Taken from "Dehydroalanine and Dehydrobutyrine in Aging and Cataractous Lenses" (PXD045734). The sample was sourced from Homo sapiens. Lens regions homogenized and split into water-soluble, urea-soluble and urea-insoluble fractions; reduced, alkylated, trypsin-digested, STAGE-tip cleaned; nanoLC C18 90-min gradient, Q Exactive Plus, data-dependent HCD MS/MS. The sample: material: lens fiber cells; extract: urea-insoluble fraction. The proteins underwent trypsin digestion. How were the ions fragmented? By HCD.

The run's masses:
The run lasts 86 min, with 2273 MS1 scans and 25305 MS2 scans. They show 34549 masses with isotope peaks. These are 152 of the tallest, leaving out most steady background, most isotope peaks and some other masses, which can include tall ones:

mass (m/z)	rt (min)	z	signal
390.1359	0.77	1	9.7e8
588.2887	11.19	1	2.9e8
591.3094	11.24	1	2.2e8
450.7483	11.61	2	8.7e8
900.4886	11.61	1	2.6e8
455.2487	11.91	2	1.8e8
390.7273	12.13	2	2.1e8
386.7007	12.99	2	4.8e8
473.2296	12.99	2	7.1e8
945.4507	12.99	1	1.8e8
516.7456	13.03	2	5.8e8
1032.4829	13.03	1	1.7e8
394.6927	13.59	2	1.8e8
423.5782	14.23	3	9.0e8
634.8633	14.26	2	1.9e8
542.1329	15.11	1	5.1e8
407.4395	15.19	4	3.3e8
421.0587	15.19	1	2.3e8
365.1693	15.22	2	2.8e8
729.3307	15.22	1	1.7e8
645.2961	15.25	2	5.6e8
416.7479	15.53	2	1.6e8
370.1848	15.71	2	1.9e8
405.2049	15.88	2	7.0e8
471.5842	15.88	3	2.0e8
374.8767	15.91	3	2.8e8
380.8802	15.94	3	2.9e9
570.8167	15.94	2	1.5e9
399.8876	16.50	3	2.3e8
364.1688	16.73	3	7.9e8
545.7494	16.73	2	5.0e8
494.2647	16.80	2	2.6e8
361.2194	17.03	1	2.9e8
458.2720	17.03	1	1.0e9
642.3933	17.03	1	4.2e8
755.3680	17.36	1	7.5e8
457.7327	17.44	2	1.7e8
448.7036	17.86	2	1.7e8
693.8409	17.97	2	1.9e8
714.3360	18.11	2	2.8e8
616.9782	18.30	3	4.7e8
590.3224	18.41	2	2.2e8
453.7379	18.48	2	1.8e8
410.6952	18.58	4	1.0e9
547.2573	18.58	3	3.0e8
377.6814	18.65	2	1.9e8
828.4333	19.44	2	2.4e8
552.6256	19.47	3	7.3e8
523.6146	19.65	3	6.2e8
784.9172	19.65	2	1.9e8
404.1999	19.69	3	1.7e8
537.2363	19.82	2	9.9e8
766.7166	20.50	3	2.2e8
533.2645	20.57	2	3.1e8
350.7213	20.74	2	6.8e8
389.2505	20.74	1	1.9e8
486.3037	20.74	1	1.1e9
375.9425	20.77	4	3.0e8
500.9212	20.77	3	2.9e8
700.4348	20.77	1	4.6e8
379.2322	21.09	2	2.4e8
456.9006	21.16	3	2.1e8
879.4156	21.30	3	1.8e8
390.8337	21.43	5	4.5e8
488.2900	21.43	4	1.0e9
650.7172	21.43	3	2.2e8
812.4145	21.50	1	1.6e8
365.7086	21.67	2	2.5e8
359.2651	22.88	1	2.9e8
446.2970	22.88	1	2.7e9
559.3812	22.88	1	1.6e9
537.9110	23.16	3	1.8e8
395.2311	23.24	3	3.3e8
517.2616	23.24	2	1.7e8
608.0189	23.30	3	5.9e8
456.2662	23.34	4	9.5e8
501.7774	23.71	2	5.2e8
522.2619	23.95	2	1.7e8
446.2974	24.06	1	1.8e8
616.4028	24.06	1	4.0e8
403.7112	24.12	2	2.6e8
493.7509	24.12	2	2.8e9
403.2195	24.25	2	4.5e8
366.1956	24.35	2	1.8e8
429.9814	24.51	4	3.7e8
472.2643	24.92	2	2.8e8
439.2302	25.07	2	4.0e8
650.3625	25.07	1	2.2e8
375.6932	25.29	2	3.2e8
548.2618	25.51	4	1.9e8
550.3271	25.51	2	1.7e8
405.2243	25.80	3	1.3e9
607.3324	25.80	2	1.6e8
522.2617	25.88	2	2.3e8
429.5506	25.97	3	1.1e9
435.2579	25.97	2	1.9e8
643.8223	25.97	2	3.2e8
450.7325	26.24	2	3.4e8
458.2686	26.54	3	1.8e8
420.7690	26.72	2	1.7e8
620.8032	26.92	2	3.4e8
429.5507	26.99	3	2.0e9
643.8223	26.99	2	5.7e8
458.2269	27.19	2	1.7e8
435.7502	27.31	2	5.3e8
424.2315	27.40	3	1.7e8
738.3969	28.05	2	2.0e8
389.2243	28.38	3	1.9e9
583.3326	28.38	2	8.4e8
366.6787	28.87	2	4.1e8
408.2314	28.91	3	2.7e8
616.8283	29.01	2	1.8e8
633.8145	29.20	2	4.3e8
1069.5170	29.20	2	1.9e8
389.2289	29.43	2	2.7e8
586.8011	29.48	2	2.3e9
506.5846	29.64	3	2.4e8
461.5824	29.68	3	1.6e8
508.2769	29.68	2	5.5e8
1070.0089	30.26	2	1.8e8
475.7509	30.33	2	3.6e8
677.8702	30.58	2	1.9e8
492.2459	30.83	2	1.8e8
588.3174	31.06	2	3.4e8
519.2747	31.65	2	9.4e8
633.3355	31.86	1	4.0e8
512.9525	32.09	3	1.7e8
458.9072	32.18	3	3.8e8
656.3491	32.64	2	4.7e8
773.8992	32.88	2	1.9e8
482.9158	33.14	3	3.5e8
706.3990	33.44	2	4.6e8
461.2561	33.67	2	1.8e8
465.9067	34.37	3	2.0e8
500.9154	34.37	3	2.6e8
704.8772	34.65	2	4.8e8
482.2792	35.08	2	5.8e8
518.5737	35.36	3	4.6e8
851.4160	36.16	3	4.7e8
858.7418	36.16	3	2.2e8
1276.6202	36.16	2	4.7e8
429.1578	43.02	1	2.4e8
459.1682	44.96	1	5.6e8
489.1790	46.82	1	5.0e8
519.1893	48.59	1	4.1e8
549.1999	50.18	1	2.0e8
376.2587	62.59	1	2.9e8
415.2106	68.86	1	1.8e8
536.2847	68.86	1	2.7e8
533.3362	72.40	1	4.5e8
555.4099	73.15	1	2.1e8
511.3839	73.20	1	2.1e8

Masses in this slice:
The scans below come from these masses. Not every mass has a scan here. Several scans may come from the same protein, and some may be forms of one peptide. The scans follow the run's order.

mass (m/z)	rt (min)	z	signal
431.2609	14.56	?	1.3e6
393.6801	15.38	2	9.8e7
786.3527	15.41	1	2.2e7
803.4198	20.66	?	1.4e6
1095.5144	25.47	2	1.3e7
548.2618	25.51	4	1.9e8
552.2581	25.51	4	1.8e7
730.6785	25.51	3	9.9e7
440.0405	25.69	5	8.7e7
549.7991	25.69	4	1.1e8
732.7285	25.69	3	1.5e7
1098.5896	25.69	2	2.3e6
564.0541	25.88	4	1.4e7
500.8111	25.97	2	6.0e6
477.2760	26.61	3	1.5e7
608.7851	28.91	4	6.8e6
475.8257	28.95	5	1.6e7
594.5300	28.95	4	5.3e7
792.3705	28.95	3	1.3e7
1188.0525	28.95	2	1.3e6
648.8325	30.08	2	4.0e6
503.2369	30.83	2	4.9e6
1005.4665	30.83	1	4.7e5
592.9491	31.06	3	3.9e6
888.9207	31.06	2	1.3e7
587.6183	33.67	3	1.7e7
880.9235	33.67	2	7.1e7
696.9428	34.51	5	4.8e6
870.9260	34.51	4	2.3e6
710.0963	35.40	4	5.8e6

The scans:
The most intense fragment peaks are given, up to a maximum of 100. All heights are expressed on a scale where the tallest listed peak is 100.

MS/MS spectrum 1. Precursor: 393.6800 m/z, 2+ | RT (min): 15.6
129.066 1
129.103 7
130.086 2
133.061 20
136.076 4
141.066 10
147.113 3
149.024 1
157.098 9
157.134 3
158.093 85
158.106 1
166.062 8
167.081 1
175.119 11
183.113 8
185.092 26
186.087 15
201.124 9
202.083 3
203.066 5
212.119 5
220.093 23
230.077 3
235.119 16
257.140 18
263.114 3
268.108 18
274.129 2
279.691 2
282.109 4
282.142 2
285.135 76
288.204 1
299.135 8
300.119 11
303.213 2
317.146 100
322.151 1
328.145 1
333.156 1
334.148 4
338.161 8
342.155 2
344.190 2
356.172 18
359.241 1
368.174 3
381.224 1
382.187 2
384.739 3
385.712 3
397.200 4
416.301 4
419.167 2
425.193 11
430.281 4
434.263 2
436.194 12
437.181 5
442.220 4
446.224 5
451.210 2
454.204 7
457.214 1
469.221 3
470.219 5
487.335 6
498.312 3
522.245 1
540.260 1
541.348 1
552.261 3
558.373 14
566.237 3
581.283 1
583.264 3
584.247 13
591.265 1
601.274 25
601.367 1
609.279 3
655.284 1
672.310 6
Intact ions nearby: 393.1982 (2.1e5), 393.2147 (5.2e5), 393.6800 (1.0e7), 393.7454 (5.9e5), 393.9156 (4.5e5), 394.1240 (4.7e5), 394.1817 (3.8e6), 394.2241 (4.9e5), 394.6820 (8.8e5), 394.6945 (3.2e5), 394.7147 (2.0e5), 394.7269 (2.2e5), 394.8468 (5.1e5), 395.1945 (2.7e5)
Ions assigned: y1 (133.061); y2 (220.093); y3 (317.146); y4 (454.204); y5 (601.274); y6 (672.310); b2 (186.087); b3 (333.156); b4 (470.219); y2-H2O (202.083); y2-NH3 (203.066); y3-H2O (299.135); y3-NH3 (300.119); y4-H2O (436.194); y4-NH3 (437.181); y5-H2O (583.264); y5-NH3 (584.247); y6-NH3 (655.284); y6-NH3(2+) (328.145); a2 (158.093); a4 (442.220); int(PS-CO) (157.098); int(PS-H2O) (167.081); int(PS) (185.092); int(HP) (235.119); int(FH-CO) (257.140); int(FH) (285.135); int(HPS) (322.151); int(AFH) (356.172); int(FHP) (382.187); int(FHPS) (469.221)
Match: (cam)-GAFHPSN - 90%
From: Beta-crystallin B2 (CRYBB2, P43320)

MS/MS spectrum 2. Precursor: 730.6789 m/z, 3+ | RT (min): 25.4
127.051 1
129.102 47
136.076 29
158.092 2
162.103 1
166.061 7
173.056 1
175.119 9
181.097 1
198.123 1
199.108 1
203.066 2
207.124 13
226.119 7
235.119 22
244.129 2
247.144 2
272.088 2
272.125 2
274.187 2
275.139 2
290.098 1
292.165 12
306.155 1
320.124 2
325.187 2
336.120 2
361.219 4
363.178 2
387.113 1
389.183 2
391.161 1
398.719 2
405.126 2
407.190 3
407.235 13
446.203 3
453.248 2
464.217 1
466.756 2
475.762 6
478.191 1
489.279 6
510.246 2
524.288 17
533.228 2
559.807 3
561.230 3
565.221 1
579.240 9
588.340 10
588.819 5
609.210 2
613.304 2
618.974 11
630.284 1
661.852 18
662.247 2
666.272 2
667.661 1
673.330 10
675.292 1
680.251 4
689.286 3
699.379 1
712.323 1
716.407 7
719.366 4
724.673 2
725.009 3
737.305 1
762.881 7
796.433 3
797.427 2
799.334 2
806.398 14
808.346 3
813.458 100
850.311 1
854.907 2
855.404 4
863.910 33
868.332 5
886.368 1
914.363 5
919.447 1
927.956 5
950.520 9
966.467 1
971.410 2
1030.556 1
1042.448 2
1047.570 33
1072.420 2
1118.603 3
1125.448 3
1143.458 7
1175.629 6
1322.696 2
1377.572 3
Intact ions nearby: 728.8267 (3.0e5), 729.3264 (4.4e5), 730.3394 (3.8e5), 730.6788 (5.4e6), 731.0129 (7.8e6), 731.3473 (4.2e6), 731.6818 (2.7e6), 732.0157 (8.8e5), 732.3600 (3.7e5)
Ions assigned: y1 (175.119); y2 (274.187); y3 (361.219); y4 (489.279); y6 (716.407); y7 (813.458); y7(2+) (407.235); y8 (950.520); y8(2+) (475.762); y9 (1047.570); y9(2+) (524.288); y10 (1118.603); y10(2+) (559.807); y11 (1175.629); y12 (1322.696); y12(2+) (661.852); y13(2+) (719.366); y14(2+) (762.881); y15(2+) (806.398); y16(2+) (863.910); y17(2+) (927.956); y17(3+) (618.974); y18(3+) (673.330); b2 (173.056); b3 (336.120); b4 (464.217); b5 (579.240); b6 (666.272); b8 (868.332); b10 (1072.420); b11 (1143.458); b13 (1377.572); b13(2+) (689.286); y1-NH3 (158.092); y6-NH3 (699.379); y7-NH3 (796.433); y7-NH3(2+) (398.719); y8-H2O(2+) (466.756); y16-H2O(2+) (854.907); y16-NH3(2+) (855.404); y17-NH3(2+) (919.447); b4-H2O (446.203); b5-H2O (561.230); b11-H2O (1125.448); parent-H2O(3+) (724.673); parent-NH3(3+) (725.009); int(PQ-CO) (198.123); int(DS) (203.066); int(PH-CO) (207.124); int(PQ) (226.119); int(PH) (235.119); int(KD) (244.129); int(DSS-H2O) (272.088); int(DSS) (290.098); int(YK) (292.165); int(APH) (306.155); int(DFG) (320.124); int(PQV) (325.187); int(HPQ) (363.178); int(DFGA) (391.161); int(DSSD) (405.126); int(DYK) (407.190); int(PQVQ) (453.248); Imm-Y (136.076)
Match: GDYKDSSDFGAPHPQVQSVR - 99%
From: Beta-crystallin B2 (CRYBB2, P43320)

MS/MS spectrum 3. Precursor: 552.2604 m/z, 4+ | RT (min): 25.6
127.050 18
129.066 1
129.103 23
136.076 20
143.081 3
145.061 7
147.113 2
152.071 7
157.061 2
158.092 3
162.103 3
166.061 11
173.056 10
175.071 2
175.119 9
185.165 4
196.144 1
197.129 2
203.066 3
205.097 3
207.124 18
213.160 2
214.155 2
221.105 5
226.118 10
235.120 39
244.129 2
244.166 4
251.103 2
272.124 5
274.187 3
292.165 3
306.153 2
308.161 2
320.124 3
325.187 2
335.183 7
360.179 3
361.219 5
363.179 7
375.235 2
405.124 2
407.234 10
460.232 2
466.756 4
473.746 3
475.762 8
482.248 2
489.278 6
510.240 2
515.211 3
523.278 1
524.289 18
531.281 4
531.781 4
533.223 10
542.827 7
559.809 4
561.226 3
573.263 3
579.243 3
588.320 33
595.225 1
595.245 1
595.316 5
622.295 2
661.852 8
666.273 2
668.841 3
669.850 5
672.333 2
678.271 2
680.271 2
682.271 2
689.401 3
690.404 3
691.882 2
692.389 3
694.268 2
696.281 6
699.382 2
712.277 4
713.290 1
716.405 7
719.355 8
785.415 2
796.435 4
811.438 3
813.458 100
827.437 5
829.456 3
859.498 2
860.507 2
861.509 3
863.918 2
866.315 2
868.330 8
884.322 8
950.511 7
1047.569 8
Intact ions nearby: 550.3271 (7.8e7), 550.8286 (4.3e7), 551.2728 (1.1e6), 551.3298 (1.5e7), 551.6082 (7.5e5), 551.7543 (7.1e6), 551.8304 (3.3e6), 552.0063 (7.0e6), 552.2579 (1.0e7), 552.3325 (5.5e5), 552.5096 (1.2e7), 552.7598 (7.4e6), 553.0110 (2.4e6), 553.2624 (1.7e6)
Ions assigned: nothing assigned
Match: unknown

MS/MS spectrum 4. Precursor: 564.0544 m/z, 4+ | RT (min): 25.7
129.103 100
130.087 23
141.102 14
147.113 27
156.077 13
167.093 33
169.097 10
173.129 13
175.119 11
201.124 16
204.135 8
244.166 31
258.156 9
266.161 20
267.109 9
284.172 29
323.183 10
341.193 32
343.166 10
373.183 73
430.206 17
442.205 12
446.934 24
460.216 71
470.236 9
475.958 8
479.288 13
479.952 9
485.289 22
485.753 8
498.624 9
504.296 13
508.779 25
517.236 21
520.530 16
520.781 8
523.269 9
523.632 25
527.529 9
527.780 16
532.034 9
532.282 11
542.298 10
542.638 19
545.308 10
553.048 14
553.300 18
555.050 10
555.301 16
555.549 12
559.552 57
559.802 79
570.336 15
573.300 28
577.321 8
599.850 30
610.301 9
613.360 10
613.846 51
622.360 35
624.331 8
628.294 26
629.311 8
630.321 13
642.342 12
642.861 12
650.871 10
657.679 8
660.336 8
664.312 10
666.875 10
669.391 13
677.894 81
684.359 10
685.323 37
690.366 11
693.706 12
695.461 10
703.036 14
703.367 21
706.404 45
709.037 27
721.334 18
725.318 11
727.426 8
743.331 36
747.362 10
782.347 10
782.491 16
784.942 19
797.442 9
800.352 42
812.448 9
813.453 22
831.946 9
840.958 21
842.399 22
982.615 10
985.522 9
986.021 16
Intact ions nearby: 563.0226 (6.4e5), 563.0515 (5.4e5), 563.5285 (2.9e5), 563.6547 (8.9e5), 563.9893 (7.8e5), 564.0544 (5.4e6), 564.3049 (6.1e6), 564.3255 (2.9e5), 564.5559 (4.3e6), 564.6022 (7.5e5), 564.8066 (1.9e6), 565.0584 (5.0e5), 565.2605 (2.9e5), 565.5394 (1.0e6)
Ions assigned: y1 (147.113); y2 (341.193); y3 (470.236); y5 (685.323); y5(2+) (343.166); y6 (800.352); y13(2+) (797.442); y14(2+) (840.958); b2 (258.156); b3 (373.183); b4 (460.216); b5 (573.300); b6 (660.336); b7 (747.362); b9(2+) (508.779); b11(2+) (613.846); b12(2+) (677.894); b13(2+) (727.426); b13(3+) (485.289); b14(2+) (784.942); b14(3+) (523.632); b18(3+) (703.036); y1-H2O (129.103); y1-NH3 (130.087); y2-H2O (323.183); y6-H2O (782.347); y14-H2O(2+) (831.946); b4-H2O (442.205); a5 (545.308); parent-H2O(4+) (559.552); parent-NH3(4+) (559.802); int(SL-CO) (173.129); int(SL) (201.124); b18(3+) 13C (703.367)
Match: RTDSLSSLRPIKVDSQEH(cam)K - 60%; else RTDSLSSLRPIKVDSQE(cam)HK - 25%
From: Beta-crystallin B2 (CRYBB2, P43320)

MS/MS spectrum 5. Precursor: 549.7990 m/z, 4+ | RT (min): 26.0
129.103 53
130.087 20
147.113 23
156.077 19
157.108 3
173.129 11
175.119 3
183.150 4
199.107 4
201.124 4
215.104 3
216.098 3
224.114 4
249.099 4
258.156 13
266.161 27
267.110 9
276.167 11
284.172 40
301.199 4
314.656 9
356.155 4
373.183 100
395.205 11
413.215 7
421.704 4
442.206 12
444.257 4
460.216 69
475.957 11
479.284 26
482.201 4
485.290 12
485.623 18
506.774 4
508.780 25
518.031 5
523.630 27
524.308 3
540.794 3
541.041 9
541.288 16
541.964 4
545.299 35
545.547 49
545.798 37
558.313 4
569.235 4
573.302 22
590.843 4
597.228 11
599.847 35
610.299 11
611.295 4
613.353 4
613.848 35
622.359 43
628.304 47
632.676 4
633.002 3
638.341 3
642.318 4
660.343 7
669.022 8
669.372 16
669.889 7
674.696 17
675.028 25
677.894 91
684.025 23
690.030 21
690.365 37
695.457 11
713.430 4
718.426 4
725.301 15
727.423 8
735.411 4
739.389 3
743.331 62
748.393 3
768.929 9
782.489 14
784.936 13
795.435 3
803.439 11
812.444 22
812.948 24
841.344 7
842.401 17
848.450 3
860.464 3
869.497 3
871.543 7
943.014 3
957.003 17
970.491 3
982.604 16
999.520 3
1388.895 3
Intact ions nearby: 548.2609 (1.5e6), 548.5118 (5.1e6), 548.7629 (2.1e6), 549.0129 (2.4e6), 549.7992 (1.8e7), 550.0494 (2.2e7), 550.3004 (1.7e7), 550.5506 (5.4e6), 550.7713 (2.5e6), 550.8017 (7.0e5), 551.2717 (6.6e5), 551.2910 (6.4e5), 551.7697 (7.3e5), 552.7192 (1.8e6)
Ions assigned: y1 (147.113); y2 (284.172); y3 (413.215); y5 (628.304); y5(2+) (314.656); y6 (743.331); y7 (842.401); y7(2+) (421.704); y8 (970.491); y13(2+) (768.929); y14(2+) (812.444); y14(3+) (541.964); b2 (258.156); b3 (373.183); b4 (460.216); b5 (573.302); b9(2+) (508.780); b11(2+) (613.848); b12(2+) (677.894); b13(2+) (727.423); b13(3+) (485.290); b14(2+) (784.936); b14(3+) (523.630); b17(2+) (957.003); b17(3+) (638.341); b18(3+) (684.025); y1-H2O (129.103); y1-NH3 (130.087); y2-H2O (266.161); y3-H2O (395.205); y5-H2O (610.299); y14-H2O(2+) (803.439); b3-NH3 (356.155); b4-H2O (442.206); b6-H2O (642.318); b9-NH3 (999.520); b13-H2O(2+) (718.426); parent-H2O(4+) (545.299); parent-NH3(4+) (545.547); int(SL-CO) (173.129); int(SL) (201.124); int(VD) (215.104); int(SQ) (216.098); int(EH-H2O) (249.099); int(EH) (267.110); int(SSLR) (444.257); int(SQEH) (482.201); b13(3+) 13C (485.623); parent-NH3(4+) 13C (545.798); y14(2+) 13C (812.948)
Match: RTDSLSSLRPIKVDSQEHK - 99%
From: Beta-crystallin B2 (CRYBB2, P43320)

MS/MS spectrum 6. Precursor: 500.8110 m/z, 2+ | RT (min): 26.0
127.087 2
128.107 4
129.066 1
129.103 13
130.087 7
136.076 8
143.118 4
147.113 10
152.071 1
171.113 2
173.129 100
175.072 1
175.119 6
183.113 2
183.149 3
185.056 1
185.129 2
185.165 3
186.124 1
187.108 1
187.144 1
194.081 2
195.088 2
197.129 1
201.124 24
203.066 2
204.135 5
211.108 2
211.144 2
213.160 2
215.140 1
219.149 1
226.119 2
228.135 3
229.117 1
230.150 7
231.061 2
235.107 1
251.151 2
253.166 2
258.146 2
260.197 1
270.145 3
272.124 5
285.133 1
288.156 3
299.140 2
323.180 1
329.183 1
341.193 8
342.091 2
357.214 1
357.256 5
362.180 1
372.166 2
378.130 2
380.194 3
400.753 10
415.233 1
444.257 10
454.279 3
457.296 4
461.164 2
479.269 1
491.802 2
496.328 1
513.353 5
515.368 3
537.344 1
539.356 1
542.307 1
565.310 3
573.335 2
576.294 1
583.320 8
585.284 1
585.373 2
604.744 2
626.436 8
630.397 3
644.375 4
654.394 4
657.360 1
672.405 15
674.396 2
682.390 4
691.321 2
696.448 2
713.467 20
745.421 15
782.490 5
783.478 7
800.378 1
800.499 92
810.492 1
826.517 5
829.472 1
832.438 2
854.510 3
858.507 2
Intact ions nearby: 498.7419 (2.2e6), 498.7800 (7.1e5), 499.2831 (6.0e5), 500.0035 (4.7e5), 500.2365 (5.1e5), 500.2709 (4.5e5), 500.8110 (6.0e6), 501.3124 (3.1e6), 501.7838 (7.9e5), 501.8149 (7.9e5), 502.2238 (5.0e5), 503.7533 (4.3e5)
Ions assigned: y1 (147.113); y2 (260.197); y4 (513.353); y5 (626.436); y6 (713.467); y7 (800.499); y7(2+) (400.753); y8(2+) (457.296); b2 (201.124); b3 (288.156); b6 (644.375); b8 (854.510); y1-H2O (129.103); y1-NH3 (130.087); y4-NH3 (496.328); y6-NH3 (696.448); y7-H2O (782.490); y7-NH3 (783.478); b2-H2O (183.113); b3-H2O (270.145); a2 (173.129); a8 (826.517); parent-H2O(2+) (491.802); int(SS) (175.072); int(PI-CO) (183.149); int(PI) (211.144); int(SSLR) (444.257); int(SLRP) (454.279)
Match: SLSSLRPIK - 99%
From: Beta-crystallin B2 (CRYBB2, P43320)

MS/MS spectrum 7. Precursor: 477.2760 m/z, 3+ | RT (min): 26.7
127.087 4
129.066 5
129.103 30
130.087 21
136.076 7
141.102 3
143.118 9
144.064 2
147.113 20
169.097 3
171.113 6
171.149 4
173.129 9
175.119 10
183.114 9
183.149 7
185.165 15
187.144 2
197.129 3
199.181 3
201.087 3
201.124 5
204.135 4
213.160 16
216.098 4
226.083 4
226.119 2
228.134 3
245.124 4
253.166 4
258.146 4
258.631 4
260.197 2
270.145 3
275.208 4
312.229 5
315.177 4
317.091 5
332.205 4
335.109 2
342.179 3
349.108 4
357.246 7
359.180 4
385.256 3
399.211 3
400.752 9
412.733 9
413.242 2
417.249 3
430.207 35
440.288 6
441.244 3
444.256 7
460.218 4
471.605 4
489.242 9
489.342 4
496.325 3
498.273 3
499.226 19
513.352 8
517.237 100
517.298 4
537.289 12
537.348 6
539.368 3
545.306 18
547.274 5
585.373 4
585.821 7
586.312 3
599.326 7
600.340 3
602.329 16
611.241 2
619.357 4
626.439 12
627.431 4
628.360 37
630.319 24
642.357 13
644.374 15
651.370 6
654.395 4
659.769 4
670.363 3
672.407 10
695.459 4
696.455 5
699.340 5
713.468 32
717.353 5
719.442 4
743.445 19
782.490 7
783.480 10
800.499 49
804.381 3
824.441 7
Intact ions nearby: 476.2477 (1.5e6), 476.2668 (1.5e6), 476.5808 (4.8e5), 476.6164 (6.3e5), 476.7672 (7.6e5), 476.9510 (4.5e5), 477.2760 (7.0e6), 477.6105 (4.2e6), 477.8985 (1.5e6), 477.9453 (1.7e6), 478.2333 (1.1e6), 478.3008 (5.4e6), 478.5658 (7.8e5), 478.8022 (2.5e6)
Against scan 6, this peptide measures about 429.20 Da heavier. Recurring here: that scan's y1, y2, y4, y5, y6, y7 and y7(2+). Shifted by that mass: that scan's b2 to 630.319 (b5 here), b3 to 717.353 (b6 here).
Ions assigned: y1 (147.113); y2 (260.197); y3 (357.246); y4 (513.352); y5 (626.439); y6 (713.468); y7 (800.499); y7(2+) (400.752); b2 (315.177); b3 (430.207); b4 (517.237); b5 (630.319); b6 (717.353); b6(2+) (359.180); b7 (804.381); b9(2+) (537.289); b10(2+) (585.821); b11(2+) (642.357); y1-H2O (129.103); y1-NH3 (130.087); y4-NH3 (496.325); y6-H2O (695.459); y7-H2O (782.490); y7-NH3 (783.480); y11-NH3(2+) (600.340); b4-H2O (499.226); b6-H2O (699.340); a4 (489.242); a5 (602.329); parent-NH3(3+) (471.605); int(SL-CO) (173.129); int(SL-H2O) (183.114); int(SL) (201.124); int(SSLR) (444.256)
Match: (cam)-RTDSLSSLRPIK - 70%
From: Beta-crystallin B2 (CRYBB2, P43320), if the peptide is right

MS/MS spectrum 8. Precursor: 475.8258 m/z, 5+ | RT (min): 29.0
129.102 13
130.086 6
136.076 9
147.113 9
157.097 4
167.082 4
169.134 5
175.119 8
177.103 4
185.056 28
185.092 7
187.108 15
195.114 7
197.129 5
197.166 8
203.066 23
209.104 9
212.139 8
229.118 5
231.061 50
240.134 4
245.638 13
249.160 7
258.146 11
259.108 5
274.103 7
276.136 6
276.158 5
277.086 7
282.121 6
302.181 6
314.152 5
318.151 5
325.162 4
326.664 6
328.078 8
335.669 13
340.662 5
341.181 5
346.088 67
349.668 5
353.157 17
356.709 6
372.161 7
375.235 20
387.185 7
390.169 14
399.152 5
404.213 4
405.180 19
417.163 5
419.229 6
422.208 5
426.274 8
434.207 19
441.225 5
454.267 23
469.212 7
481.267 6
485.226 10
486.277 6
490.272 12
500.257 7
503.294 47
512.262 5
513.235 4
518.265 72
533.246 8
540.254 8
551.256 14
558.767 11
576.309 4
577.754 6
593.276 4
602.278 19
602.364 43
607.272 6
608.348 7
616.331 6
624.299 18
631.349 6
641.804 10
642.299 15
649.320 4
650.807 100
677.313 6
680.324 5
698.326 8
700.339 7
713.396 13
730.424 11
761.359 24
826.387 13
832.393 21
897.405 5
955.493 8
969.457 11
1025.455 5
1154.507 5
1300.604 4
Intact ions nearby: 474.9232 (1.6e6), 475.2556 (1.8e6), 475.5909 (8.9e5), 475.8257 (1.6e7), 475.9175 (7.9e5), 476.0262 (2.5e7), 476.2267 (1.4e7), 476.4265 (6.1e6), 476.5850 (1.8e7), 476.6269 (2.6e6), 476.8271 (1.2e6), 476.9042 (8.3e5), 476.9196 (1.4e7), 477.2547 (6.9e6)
Ions assigned: y1 (147.113); y2 (276.158); y3 (404.213); y5 (624.299); y6 (761.359); y7 (832.393); y8 (969.457); y8(2+) (485.226); y9(2+) (558.767); y10(2+) (602.278); y11 (1300.604); y11(2+) (650.807); y11(3+) (434.207); y12(2+) (700.339); b2 (276.136); b3 (405.180); b4 (518.265); b5 (631.349); y1-H2O (129.102); y1-NH3 (130.086); y2-H2O (258.146); y3-NH3 (387.185); y5-NH3 (607.272); y10-H2O(2+) (593.276); y11-H2O(2+) (641.804); y11-NH3(2+) (642.299); b2-CH4SO (212.139); b2-NH3 (259.108); b3-CH4SO (341.181); b4-CH4SO (454.267); b4-H2O (500.257); a4 (490.272); int(DDD) (346.088); int(M(ox)EI-H2O) (372.161); int(M(ox)EI) (390.169); int(PSFHA) (540.254); int(PSFHAH) (677.313); Imm-Y (136.076)
Match: KM(ox)EIIDDDVPSFHAHGYQEK - 99%
From: Beta-crystallin B2 (CRYBB2, P43320)

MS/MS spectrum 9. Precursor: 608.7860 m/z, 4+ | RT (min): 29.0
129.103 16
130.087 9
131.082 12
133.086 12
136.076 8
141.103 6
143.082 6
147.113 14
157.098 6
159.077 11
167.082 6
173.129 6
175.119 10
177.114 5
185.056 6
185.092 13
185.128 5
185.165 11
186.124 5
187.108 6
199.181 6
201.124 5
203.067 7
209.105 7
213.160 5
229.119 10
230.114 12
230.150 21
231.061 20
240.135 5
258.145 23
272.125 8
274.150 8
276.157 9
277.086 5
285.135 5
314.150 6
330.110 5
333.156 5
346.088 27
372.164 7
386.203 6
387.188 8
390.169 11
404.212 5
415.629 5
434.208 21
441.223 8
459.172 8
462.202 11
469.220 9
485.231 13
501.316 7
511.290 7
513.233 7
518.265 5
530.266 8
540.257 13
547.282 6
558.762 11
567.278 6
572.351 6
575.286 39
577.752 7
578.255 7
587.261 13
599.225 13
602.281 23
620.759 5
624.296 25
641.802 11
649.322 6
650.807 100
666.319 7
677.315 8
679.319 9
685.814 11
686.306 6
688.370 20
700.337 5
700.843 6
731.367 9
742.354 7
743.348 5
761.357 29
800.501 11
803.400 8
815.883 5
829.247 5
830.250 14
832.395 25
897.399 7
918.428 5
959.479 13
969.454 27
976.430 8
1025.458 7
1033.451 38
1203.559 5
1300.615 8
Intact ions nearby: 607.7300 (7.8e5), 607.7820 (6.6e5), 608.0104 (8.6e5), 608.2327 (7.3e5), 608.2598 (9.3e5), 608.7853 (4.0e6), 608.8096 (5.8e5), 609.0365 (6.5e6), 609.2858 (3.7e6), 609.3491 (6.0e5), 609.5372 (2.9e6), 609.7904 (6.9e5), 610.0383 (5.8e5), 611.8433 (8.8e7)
Relative to scan 8, this peptide measures about 57.02 Da heavier. Shared peaks include that scan's y8, y8(2+), y9(2+), y10(2+), y11, y11(2+), y11(3+) and y12(2+). Moved by the same mass: scan 8's b2 to 333.156, b3 to 462.202, b4 to 575.286, b5 to 688.370.
Ions assigned: y1 (147.113); y2 (276.157); y3 (404.212); y4 (567.278); y5 (624.296); y6 (761.357); y7 (832.395); y8 (969.454); y8(2+) (485.231); y9(2+) (558.762); y10 (1203.559); y10(2+) (602.281); y11 (1300.615); y11(2+) (650.807); y11(3+) (434.208); y12(2+) (700.337); b1 (186.124); b2 (333.156); b2(2+) (167.082); b3 (462.202); b4 (575.286); b5 (688.370); b6 (803.400); b7 (918.428); b8 (1033.451); y1-H2O (129.103); y1-NH3 (130.087); y2-H2O (258.145); y3-H2O (386.203); y3-NH3 (387.188); y6-H2O (743.348); y11-H2O(2+) (641.802); b4-CH4SO (511.290); int(PS-CO) (157.098); int(PS) (185.092); int(ID-CO) (201.124); int(DD-CO) (203.067); int(HA) (209.105); int(ID) (229.119); int(DD) (231.061); int(M(ox)E) (277.086); int(FH) (285.135); int(DDD) (346.088); int(SFH) (372.164); int(M(ox)EI) (390.169); int(IDDD) (459.172); int(PSFH) (469.220); int(PSFHA) (540.257); int(PSFHAH) (677.315); Imm-Y (136.076); y12(2+) 13C (700.843)
Match: (cam)-KM(ox)EIIDDDVPSFHAHGYQEK - 60%; else K(cam)M(ox)EIIDDDVPSFHAHGYQEK - 25%
From: Beta-crystallin B2 (CRYBB2, P43320)

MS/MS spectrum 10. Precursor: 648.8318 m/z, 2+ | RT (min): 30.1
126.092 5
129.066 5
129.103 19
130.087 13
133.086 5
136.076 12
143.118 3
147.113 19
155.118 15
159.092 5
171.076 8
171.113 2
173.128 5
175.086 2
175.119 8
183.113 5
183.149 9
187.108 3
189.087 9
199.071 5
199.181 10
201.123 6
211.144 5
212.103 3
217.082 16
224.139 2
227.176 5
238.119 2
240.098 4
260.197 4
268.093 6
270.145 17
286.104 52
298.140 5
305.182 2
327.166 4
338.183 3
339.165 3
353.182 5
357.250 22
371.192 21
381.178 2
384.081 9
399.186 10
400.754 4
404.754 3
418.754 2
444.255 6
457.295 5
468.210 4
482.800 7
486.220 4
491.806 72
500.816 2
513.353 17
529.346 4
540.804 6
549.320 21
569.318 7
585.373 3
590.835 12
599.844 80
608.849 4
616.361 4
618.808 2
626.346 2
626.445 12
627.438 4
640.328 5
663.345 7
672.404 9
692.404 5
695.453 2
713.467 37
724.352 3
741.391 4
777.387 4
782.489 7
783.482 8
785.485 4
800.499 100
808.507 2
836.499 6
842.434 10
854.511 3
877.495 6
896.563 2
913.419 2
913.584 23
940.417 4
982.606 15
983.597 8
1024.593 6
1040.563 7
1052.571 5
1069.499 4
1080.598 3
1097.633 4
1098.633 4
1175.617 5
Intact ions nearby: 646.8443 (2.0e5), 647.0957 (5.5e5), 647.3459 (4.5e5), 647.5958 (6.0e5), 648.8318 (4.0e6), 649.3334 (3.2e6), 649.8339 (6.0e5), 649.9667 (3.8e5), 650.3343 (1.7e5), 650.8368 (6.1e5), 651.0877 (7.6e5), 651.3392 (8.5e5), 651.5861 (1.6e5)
Compared with scan 6, the neutral mass is about 296.04 Da heavier. Shared peaks include that scan's y1, y2, y4, y6, y7, y7(2+) and y8(2+). Moved by the same mass: that scan's b6 to 940.417 (b8 here).
Ions assigned: y1 (147.113); y2 (260.197); y3 (357.250); y4 (513.353); y6 (713.467); y7 (800.499); y7(2+) (400.754); y8 (913.584); y8(2+) (457.295); b2 (217.082); b3 (384.081); b8 (940.417); y1-H2O (129.103); y1-NH3 (130.087); y6-H2O (695.453); y7-H2O (782.489); y7-NH3 (783.482); y8-NH3 (896.563); y9-H3PO4 (982.606); y9-H3PO4(2+) (491.806); y10-H3PO4 (1097.633); y10-H3PO4(2+) (549.320); b2-H2O (199.071); b3-H3PO4 (286.104); b4-H3PO4 (399.186); b5-H3PO4 (486.220); b8-H3PO4 (842.434); b10-H3PO4 (1052.571); a2 (189.087); parent-H3PO4(2+) (599.844); parent-NH3(2+) (640.328); int(LS-CO) (173.128); int(LS-H2O) (183.113); int(PI-CO) (183.149); int(LS) (201.123); int(PI) (211.144); int(SSLR) (444.255); y10-H3PO4 13C (1098.633)
Match: TDS(ph)LSSLRPIK - 99%
From: Beta-crystallin B2 (CRYBB2, P43320)

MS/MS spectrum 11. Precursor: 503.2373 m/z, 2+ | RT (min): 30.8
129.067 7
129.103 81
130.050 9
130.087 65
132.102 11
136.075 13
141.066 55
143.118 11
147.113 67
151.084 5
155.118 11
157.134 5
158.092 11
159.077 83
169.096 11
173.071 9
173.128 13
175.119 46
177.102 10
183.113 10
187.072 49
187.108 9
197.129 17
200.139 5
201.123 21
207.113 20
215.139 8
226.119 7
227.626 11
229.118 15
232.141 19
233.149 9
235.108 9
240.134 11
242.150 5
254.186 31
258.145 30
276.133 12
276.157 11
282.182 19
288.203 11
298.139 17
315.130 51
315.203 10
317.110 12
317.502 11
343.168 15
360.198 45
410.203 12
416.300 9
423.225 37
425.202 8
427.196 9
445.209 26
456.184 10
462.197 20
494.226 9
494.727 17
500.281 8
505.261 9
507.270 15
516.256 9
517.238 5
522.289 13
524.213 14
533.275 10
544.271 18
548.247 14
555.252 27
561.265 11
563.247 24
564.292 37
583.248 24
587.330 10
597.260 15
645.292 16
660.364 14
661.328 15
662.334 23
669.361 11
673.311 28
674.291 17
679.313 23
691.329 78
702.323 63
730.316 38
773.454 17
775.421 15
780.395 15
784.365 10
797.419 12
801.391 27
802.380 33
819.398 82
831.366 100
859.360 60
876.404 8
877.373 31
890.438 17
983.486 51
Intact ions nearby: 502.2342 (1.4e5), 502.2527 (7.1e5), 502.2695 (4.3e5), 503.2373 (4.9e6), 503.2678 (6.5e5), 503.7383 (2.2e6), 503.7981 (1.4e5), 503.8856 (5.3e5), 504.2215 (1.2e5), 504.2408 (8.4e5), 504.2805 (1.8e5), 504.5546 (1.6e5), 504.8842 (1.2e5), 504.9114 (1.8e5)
Ions assigned: y1 (147.113); y2 (298.139); y3 (445.209); y4 (544.271); y6 (819.398); y6(2+) (410.203); b2 (187.072); b3 (315.130); b4 (462.197); b5 (561.265); b7 (859.360); y1-H2O (129.103); y1-NH3 (130.087); y3-H2O (427.196); y6-H2O (801.391); y6-NH3 (802.380); a2 (159.077); a5 (533.275); a7 (831.366); parent-H2O(2+) (494.226); parent-NH3(2+) (494.727)
Match: GEQFVFEK, carrying a sodium ion in place of a proton (+21.982 Da) at an undetermined site - 90%
From: Beta-crystallin B2 (CRYBB2, P43320)

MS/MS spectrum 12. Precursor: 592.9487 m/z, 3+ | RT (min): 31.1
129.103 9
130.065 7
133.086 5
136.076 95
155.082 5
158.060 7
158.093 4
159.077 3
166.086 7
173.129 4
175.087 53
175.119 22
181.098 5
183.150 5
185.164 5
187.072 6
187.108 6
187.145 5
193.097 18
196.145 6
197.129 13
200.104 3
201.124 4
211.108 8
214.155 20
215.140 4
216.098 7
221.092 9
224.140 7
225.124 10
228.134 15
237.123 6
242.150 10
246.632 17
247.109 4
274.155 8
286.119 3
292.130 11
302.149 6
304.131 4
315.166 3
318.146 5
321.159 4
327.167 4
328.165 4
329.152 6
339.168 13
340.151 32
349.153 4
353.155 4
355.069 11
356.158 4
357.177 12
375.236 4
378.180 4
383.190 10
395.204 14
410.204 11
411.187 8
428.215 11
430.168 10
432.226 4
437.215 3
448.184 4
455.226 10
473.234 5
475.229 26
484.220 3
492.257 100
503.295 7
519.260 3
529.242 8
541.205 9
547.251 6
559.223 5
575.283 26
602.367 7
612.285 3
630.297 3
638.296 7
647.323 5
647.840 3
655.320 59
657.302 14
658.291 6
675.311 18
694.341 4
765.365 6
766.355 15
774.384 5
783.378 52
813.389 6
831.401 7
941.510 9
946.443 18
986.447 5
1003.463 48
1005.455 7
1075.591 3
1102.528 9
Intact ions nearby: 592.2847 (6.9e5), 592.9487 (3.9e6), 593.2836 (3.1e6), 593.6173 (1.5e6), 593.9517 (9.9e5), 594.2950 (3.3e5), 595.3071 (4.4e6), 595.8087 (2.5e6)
Ions assigned: y1 (175.119); y3 (395.204); y4 (492.257); y4(2+) (246.632); y5 (655.320); y5(2+) (328.165); y6 (783.378); y7 (946.443); y8 (1003.463); y9 (1102.528); b2 (228.134); b3 (315.166); b5 (473.234); b6 (675.311); b7 (774.384); b8 (831.401); y1-NH3 (158.093); y2-NH3 (321.159); y3-NH3 (378.180); y4-NH3 (475.229); y5-NH3 (638.296); y6-NH3 (766.355); b2-NH3 (211.108); b5-H2O (455.226); b6-H2O (657.302); b8-H2O (813.389); int(PG) (155.082); int(GT) (159.077); int(GY-CO) (193.097); int(QS) (216.098); int(GY) (221.092); int(W(ox)V-CO) (274.155); int(TW(ox)-H2O) (286.119); int(YQ) (292.130); int(W(ox)V) (302.149); int(TW(ox)) (304.131); int(YPG) (318.146); int(GYQ) (349.153); int(SGTW(ox)) (448.184); Imm-Y (136.076)
Match: VQSGTW(ox)VGYQYPGYR - 90%
From: Beta-crystallin B2 (CRYBB2, P43320)

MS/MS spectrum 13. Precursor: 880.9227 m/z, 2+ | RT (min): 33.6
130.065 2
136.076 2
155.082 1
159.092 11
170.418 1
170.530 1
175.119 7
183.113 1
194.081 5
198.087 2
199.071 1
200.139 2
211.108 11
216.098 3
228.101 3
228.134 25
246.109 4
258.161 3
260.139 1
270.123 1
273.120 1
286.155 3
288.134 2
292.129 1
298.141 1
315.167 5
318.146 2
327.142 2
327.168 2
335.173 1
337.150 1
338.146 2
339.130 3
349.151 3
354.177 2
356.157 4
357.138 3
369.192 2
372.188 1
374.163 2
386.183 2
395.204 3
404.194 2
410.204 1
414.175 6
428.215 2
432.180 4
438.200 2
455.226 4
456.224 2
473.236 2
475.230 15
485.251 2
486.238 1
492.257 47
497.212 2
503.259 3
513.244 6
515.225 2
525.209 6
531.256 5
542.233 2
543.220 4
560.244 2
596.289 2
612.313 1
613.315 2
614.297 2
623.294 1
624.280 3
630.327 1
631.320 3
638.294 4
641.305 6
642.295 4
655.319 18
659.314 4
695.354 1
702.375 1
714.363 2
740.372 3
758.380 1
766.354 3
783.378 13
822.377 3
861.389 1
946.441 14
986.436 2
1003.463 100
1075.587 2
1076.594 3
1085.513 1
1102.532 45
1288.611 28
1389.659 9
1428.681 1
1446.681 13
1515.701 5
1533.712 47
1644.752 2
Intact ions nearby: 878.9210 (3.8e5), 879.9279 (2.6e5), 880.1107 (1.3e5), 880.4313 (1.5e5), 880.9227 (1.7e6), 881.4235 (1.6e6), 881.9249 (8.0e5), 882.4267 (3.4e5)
Against scan 12, this peptide measures about 15.99 Da lighter. Shared peaks include scan 12's y1, y3, y4, y5, y6, y7, y8 and y9. Shifted by that mass: that scan's b6 to 659.314, b7 to 758.380.
Ions assigned: y1 (175.119); y3 (395.204); y4 (492.257); y5 (655.319); y6 (783.378); y7 (946.441); y8 (1003.463); y9 (1102.532); y10 (1288.611); y11 (1389.659); y12 (1446.681); y13 (1533.712); b2 (228.134); b3 (315.167); b4 (372.188); b5 (473.236); b6 (659.314); b7 (758.380); y4-NH3 (475.230); y5-NH3 (638.294); y6-NH3 (766.354); y8-NH3 (986.436); y9-NH3 (1085.513); y12-H2O (1428.681); y13-H2O (1515.701); y14-NH3 (1644.752); y14-H2O(2+) (822.377); b2-NH3 (211.108); b3-NH3 (298.141); b4-H2O (354.177); b5-H2O (455.226); b6-H2O (641.305); b6-NH3 (642.295); b7-H2O (740.372); a2 (200.139); a6 (631.320); int(PG) (155.082); int(QS-H2O) (198.087); int(QS) (216.098); int(SGT) (246.109); int(WV-CO) (258.161); int(TW-CO) (260.139); int(TW-H2O) (270.123); int(QSG) (273.120); int(WV) (286.155); int(TW) (288.134); int(YQ) (292.129); int(YPG) (318.146); int(GYQ) (349.151); Imm-Y (136.076); Imm-W (159.092)
Match: VQSGTWVGYQYPGYR - 99%
From: Beta-crystallin B2 (CRYBB2, P43320)

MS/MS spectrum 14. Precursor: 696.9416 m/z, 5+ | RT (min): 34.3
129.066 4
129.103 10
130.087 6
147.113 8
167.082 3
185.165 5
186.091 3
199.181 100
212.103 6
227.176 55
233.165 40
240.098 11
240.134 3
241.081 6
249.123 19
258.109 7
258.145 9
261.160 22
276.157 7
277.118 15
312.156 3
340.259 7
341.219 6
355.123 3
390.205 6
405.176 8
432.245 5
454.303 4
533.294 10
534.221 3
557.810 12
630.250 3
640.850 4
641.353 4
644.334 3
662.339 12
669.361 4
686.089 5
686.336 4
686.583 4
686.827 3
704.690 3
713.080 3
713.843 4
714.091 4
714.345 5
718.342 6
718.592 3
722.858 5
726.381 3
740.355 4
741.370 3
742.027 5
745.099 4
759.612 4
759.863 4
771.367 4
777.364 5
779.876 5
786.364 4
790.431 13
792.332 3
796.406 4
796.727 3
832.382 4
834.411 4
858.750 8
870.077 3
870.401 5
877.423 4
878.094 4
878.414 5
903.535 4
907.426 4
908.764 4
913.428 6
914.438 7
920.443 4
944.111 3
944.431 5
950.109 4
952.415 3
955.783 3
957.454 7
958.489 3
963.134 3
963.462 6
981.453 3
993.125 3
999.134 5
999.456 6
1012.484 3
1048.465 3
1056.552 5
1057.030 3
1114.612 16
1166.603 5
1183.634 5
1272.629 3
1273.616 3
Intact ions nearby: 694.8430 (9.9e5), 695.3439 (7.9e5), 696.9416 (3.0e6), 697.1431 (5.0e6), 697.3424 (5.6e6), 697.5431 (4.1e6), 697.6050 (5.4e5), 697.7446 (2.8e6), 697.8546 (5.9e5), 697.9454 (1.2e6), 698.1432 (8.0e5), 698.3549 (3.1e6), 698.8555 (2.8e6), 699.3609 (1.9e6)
Ions assigned: y1 (147.113); y2 (276.157); y4 (432.245); y5 (533.294); y6 (662.339); y7 (790.431); y10 (1114.612); y10(2+) (557.810); y13(2+) (722.858); y14(2+) (779.876); y20(3+) (740.355); y23(3+) (870.077); y25(3+) (955.783); b2 (227.176); b3 (340.259); y1-H2O (129.103); y1-NH3 (130.087); y2-H2O (258.145); y13-NH3(2+) (714.345); y14-NH3(2+) (771.367); a2 (199.181); int(PN) (212.103); int(IF-CO) (233.165); int(EQ-H2O) (240.098); int(FE-CO) (249.123); int(EQ) (258.109); int(IF) (261.160); int(FE) (277.118); int(IFE) (390.205); int(FEQ) (405.176); int(FEQE) (534.221)
Match: IIIFEQENFQGHSHELNGP(ox)C(cam)PNLKETGVEK - 35%
From: Beta-crystallin B2 (CRYBB2, P43320), if the peptide is right

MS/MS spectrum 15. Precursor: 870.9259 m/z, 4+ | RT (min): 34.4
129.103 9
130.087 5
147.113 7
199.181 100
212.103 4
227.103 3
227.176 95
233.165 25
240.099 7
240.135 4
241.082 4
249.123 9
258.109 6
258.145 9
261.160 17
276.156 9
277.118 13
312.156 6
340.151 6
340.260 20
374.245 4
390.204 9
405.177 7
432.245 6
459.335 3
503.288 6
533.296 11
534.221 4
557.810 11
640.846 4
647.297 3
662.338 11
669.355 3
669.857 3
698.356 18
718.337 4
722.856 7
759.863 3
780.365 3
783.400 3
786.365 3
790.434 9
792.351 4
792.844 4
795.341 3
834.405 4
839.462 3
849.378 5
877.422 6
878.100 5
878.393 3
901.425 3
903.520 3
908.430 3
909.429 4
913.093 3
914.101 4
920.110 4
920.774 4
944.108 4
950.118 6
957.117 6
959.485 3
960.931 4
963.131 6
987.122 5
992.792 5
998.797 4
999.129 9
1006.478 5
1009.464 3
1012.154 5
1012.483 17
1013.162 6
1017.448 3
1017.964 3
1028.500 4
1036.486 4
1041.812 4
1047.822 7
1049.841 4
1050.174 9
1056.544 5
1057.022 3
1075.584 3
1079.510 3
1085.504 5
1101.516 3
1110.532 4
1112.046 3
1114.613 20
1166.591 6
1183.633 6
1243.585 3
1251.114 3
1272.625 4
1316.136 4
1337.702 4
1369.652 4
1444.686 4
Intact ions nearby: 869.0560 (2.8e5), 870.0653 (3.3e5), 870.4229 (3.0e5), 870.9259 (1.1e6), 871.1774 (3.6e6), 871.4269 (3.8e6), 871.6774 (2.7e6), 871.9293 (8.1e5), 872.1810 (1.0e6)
Ions assigned: y1 (147.113); y2 (276.156); y4 (432.245); y5 (533.296); y6 (662.338); y7 (790.434); y8 (903.520); y10 (1114.613); y10(2+) (557.810); y13(2+) (722.856); y24(3+) (913.093); y26(3+) (998.797); y27(3+) (1047.822); y28(3+) (1085.504); b2 (227.176); b3 (340.260); y1-H2O (129.103); y1-NH3 (130.087); y2-H2O (258.145); y20-NH3(2+) (1101.516); a2 (199.181); int(PN) (212.103); int(IF-CO) (233.165); int(EQ-H2O) (240.099); int(FE-CO) (249.123); int(EQ) (258.109); int(IF) (261.160); int(FE) (277.118); int(IIF) (374.245); int(IFE) (390.204); int(FEQ) (405.177); int(IIFE) (503.288); int(FEQE) (534.221); y26(3+) 13C (999.129)
Match: IIIFEQENFQGHSHELNGP(ox)C(cam)PNLKETGVEK - 30%
From: Beta-crystallin B2 (CRYBB2, P43320), if the peptide is right

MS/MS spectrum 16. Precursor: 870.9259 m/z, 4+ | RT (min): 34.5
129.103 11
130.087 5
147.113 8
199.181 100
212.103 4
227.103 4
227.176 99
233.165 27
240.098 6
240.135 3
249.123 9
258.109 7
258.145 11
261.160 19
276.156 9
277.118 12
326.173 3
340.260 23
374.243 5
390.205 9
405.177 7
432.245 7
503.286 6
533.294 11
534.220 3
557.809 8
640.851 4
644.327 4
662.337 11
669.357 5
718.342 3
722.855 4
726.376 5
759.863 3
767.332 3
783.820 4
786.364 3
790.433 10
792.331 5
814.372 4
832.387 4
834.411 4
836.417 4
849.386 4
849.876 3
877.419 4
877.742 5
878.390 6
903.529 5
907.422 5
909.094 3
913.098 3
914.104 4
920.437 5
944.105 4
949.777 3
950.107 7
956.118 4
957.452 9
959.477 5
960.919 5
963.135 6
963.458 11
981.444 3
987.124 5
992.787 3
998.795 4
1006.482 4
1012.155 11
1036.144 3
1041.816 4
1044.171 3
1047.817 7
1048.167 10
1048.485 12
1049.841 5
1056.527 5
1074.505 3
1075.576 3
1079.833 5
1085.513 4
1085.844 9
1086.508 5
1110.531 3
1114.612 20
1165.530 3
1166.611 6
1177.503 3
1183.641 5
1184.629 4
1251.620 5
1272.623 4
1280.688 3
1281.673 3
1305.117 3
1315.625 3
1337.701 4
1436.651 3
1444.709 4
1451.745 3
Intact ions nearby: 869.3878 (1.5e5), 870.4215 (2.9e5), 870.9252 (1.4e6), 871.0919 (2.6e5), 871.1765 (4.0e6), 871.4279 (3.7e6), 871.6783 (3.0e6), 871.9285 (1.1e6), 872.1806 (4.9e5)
Ions assigned: y1 (147.113); y2 (276.156); y4 (432.245); y5 (533.294); y6 (662.337); y7 (790.433); y10 (1114.612); y10(2+) (557.809); y13 (1444.709); y13(2+) (722.855); y15(2+) (836.417); y24(3+) (913.098); y26(3+) (998.795); y27(3+) (1047.817); y28(3+) (1085.513); b2 (227.176); b3 (340.260); y1-H2O (129.103); y1-NH3 (130.087); y2-H2O (258.145); y6-H2O (644.327); a2 (199.181); int(PN) (212.103); int(IF-CO) (233.165); int(EQ-H2O) (240.098); int(FE-CO) (249.123); int(EQ) (258.109); int(IF) (261.160); int(FE) (277.118); int(IIF) (374.243); int(IFE) (390.205); int(FEQ) (405.177); int(IIFE) (503.286); int(FEQE) (534.220); y28(3+) 13C (1085.844)
Match: IIIFEQENFQGHSHELNGP(ox)C(cam)PNLKETGVEK - 70%
From: Beta-crystallin B2 (CRYBB2, P43320), if the peptide is right

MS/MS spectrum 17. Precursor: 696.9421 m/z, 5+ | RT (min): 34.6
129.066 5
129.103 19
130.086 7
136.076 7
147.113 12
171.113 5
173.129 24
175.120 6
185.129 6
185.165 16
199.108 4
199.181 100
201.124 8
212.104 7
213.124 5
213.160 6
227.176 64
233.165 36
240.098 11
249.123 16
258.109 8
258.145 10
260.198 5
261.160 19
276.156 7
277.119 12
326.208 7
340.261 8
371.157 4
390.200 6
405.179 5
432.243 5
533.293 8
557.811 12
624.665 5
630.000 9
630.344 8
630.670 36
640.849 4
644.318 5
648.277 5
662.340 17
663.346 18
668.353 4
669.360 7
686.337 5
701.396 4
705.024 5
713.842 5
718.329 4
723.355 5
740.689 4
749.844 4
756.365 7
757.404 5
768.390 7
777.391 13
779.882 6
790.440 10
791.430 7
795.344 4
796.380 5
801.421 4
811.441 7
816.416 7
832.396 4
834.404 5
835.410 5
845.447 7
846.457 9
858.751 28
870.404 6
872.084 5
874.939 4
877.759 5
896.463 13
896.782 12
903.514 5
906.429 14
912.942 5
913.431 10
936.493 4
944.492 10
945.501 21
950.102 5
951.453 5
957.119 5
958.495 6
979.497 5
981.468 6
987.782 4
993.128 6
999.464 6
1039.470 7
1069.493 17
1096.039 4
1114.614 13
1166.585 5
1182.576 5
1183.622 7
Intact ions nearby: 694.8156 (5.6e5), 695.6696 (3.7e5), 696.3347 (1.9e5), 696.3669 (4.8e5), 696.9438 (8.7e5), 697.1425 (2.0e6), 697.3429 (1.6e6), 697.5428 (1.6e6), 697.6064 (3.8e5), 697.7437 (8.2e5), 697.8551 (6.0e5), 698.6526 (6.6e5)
Ions assigned: y1 (147.113); y2 (276.156); y4 (432.243); y5 (533.293); y6 (662.340); y7 (790.440); y8 (903.514); y10 (1114.614); y10(2+) (557.811); y14(2+) (779.882); b2 (227.176); b3 (340.261); y1-H2O (129.103); y1-NH3 (130.086); y2-H2O (258.145); y6-H2O (644.318); b14-NH3(2+) (832.396); a2 (199.181); int(FEQ) (405.179)
Match: IIIFEQENFQGHSHELNGP(ox)C(cam)PNLKETGVEK - 20%; else IIIFEQENFQGH(ox)SHELNGPC(cam)PNLKETGVEK - 10%; else IIIFEQENFQGHSH(ox)ELNGPC(cam)PNLKETGVEK - 10%
From: Beta-crystallin B2 (CRYBB2, P43320), if the peptide is right

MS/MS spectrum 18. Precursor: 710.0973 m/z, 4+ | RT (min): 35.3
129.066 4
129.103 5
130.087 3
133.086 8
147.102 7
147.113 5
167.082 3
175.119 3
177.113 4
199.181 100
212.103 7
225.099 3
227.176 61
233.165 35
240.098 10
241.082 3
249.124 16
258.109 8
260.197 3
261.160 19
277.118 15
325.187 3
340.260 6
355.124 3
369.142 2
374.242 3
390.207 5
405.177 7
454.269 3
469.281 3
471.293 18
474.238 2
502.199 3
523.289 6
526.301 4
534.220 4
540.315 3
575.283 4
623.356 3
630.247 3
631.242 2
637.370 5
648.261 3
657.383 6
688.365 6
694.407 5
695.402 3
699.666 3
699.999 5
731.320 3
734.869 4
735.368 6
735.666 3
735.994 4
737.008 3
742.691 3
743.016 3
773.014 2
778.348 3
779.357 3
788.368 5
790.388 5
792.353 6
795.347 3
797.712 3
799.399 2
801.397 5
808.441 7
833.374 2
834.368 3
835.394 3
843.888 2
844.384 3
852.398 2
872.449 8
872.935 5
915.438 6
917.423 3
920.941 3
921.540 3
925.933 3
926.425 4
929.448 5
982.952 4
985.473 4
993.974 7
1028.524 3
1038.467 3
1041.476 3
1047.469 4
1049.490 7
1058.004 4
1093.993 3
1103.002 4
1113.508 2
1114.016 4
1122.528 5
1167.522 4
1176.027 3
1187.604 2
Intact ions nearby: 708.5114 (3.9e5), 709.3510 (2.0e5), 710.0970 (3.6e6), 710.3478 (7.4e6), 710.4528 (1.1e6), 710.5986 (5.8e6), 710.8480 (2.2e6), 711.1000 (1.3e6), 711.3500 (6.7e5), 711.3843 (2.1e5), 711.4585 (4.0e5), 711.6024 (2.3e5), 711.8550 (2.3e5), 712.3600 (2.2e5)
Ions assigned: y1 (147.113); y2 (260.197); y3 (374.242); y4 (471.293); y7 (801.397); y8 (915.438); y9 (1028.524); y14(2+) (788.368); y15(2+) (852.398); y16(2+) (925.933); y17(2+) (982.952); y18(2+) (1047.469); y20(2+) (1176.027); y21(3+) (833.374); b2 (227.176); b3 (340.260); y1-H2O (129.103); y1-NH3 (130.087); y4-NH3 (454.269); y14-H2O(2+) (779.357); y15-NH3(2+) (843.888); y16-NH3(2+) (917.423); y18-H2O(2+) (1038.467); y19-NH3(2+) (1103.002); y20-NH3(2+) (1167.522); a2 (199.181); int(PN) (212.103); int(HS) (225.099); int(IF-CO) (233.165); int(EQ-H2O) (240.098); int(FE-CO) (249.124); int(EQ) (258.109); int(IF) (261.160); int(FE) (277.118); int(PNL) (325.187); int(FEQ) (405.177); int(FEQE) (534.220); y15-NH3(2+) 13C (844.384)
Match: IIIFEQENFQGHSHELNGP(ox)C(cam)PNLK - 70%
From: Beta-crystallin B2 (CRYBB2, P43320), if the peptide is right

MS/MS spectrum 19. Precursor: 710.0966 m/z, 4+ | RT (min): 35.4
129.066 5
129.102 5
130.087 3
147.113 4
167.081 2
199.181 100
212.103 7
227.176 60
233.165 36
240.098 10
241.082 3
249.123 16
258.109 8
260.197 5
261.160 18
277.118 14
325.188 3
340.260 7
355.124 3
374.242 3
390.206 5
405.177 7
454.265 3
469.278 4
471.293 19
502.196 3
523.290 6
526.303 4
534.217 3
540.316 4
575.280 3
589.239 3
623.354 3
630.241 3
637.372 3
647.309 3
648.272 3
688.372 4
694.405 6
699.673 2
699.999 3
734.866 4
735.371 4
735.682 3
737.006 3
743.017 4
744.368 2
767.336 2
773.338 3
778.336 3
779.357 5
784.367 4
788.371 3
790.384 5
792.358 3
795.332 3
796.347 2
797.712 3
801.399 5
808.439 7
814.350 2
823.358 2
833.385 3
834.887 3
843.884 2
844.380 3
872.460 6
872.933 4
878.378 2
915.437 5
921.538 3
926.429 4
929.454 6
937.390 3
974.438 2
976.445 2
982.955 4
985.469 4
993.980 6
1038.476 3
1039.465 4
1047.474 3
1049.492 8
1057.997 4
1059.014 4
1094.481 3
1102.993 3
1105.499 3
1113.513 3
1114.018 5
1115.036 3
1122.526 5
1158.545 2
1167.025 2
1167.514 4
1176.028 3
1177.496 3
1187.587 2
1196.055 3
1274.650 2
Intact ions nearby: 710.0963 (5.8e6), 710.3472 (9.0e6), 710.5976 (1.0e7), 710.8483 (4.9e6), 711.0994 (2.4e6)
Ions assigned: y1 (147.113); y2 (260.197); y3 (374.242); y4 (471.293); y6 (744.368); y7 (801.399); y8 (915.437); y14(2+) (788.371); y17(2+) (982.955); y18(2+) (1047.474); y20(2+) (1176.028); y21(3+) (833.385); b2 (227.176); b3 (340.260); y1-H2O (129.102); y1-NH3 (130.087); y4-NH3 (454.265); y15-NH3(2+) (843.884); y17-NH3(2+) (974.438); y18-H2O(2+) (1038.476); y19-NH3(2+) (1102.993); y20-H2O(2+) (1167.025); y20-NH3(2+) (1167.514); a2 (199.181); int(PN) (212.103); int(IF-CO) (233.165); int(EQ-H2O) (240.098); int(FE-CO) (249.123); int(EQ) (258.109); int(IF) (261.160); int(FE) (277.118); int(PNL) (325.188); int(IFE) (390.206); int(FEQ) (405.177); int(FEQE) (534.217); y15-NH3(2+) 13C (844.380)
Match: IIIFEQENFQGHSHELNGP(ox)C(cam)PNLK - 75%
From: Beta-crystallin B2 (CRYBB2, P43320), if the peptide is right

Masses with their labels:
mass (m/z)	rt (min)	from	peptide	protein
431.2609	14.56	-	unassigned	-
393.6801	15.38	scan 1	(cam)-GAFHPSN	CRYBB2
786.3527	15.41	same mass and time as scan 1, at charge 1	(cam)-GAFHPSN	CRYBB2
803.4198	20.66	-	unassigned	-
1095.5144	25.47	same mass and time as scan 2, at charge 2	GDYKDSSDFGAPHPQVQSVR	CRYBB2
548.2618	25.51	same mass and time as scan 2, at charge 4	GDYKDSSDFGAPHPQVQSVR	CRYBB2
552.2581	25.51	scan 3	unassigned	-
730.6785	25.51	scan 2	GDYKDSSDFGAPHPQVQSVR	CRYBB2
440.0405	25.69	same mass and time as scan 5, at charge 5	RTDSLSSLRPIKVDSQEHK	CRYBB2
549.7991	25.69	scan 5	RTDSLSSLRPIKVDSQEHK	CRYBB2
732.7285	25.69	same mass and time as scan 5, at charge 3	RTDSLSSLRPIKVDSQEHK	CRYBB2
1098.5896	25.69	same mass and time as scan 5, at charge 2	RTDSLSSLRPIKVDSQEHK	CRYBB2
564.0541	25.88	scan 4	RTDSLSSLRPIKVDSQEH(cam)K (site uncertain)	CRYBB2
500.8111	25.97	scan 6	SLSSLRPIK	CRYBB2
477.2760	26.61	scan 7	(cam)-RTDSLSSLRPIK (uncertain)	CRYBB2, if the peptide is right
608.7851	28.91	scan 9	(cam)-KM(ox)EIIDDDVPSFHAHGYQEK (site uncertain)	CRYBB2
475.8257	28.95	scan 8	KM(ox)EIIDDDVPSFHAHGYQEK	CRYBB2
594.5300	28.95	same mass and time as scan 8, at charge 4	KM(ox)EIIDDDVPSFHAHGYQEK	CRYBB2
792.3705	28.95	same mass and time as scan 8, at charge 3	KM(ox)EIIDDDVPSFHAHGYQEK	CRYBB2
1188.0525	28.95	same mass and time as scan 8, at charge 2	KM(ox)EIIDDDVPSFHAHGYQEK	CRYBB2
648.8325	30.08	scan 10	TDS(ph)LSSLRPIK	CRYBB2
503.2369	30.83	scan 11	GEQFVFEK, carrying a sodium ion in place of a proton (+21.982 Da) at an undetermined site	CRYBB2
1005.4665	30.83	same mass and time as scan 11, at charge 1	GEQFVFEK with a sodium ion in place of a proton (+21.982 Da); the site is not settled	CRYBB2
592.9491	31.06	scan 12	VQSGTW(ox)VGYQYPGYR	CRYBB2
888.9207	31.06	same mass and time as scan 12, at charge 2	VQSGTW(ox)VGYQYPGYR	CRYBB2
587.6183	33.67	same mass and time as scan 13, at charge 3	VQSGTWVGYQYPGYR	CRYBB2
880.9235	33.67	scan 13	VQSGTWVGYQYPGYR	CRYBB2
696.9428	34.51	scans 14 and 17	IIIFEQENFQGHSHELNGP(ox)C(cam)PNLKETGVEK (only a guess)	CRYBB2, if the peptide is right
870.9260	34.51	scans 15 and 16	IIIFEQENFQGHSHELNGP(ox)C(cam)PNLKETGVEK (uncertain)	CRYBB2, if the peptide is right
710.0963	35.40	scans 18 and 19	IIIFEQENFQGHSHELNGP(ox)C(cam)PNLK (uncertain)	CRYBB2, if the peptide is right

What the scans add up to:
- Scans 1, 2, 4, 5, 6, 8, 9, 10, 11, 12 and 13: 8 peptides of Beta-crystallin B2 (CRYBB2, P43320). These scans cover residues 69-76, 90-108, 121-140, 146-160, 169-188 and 199-205 of its 205 residues. Scans 7, 14, 15, 16, 17, 18 and 19 may belong here too.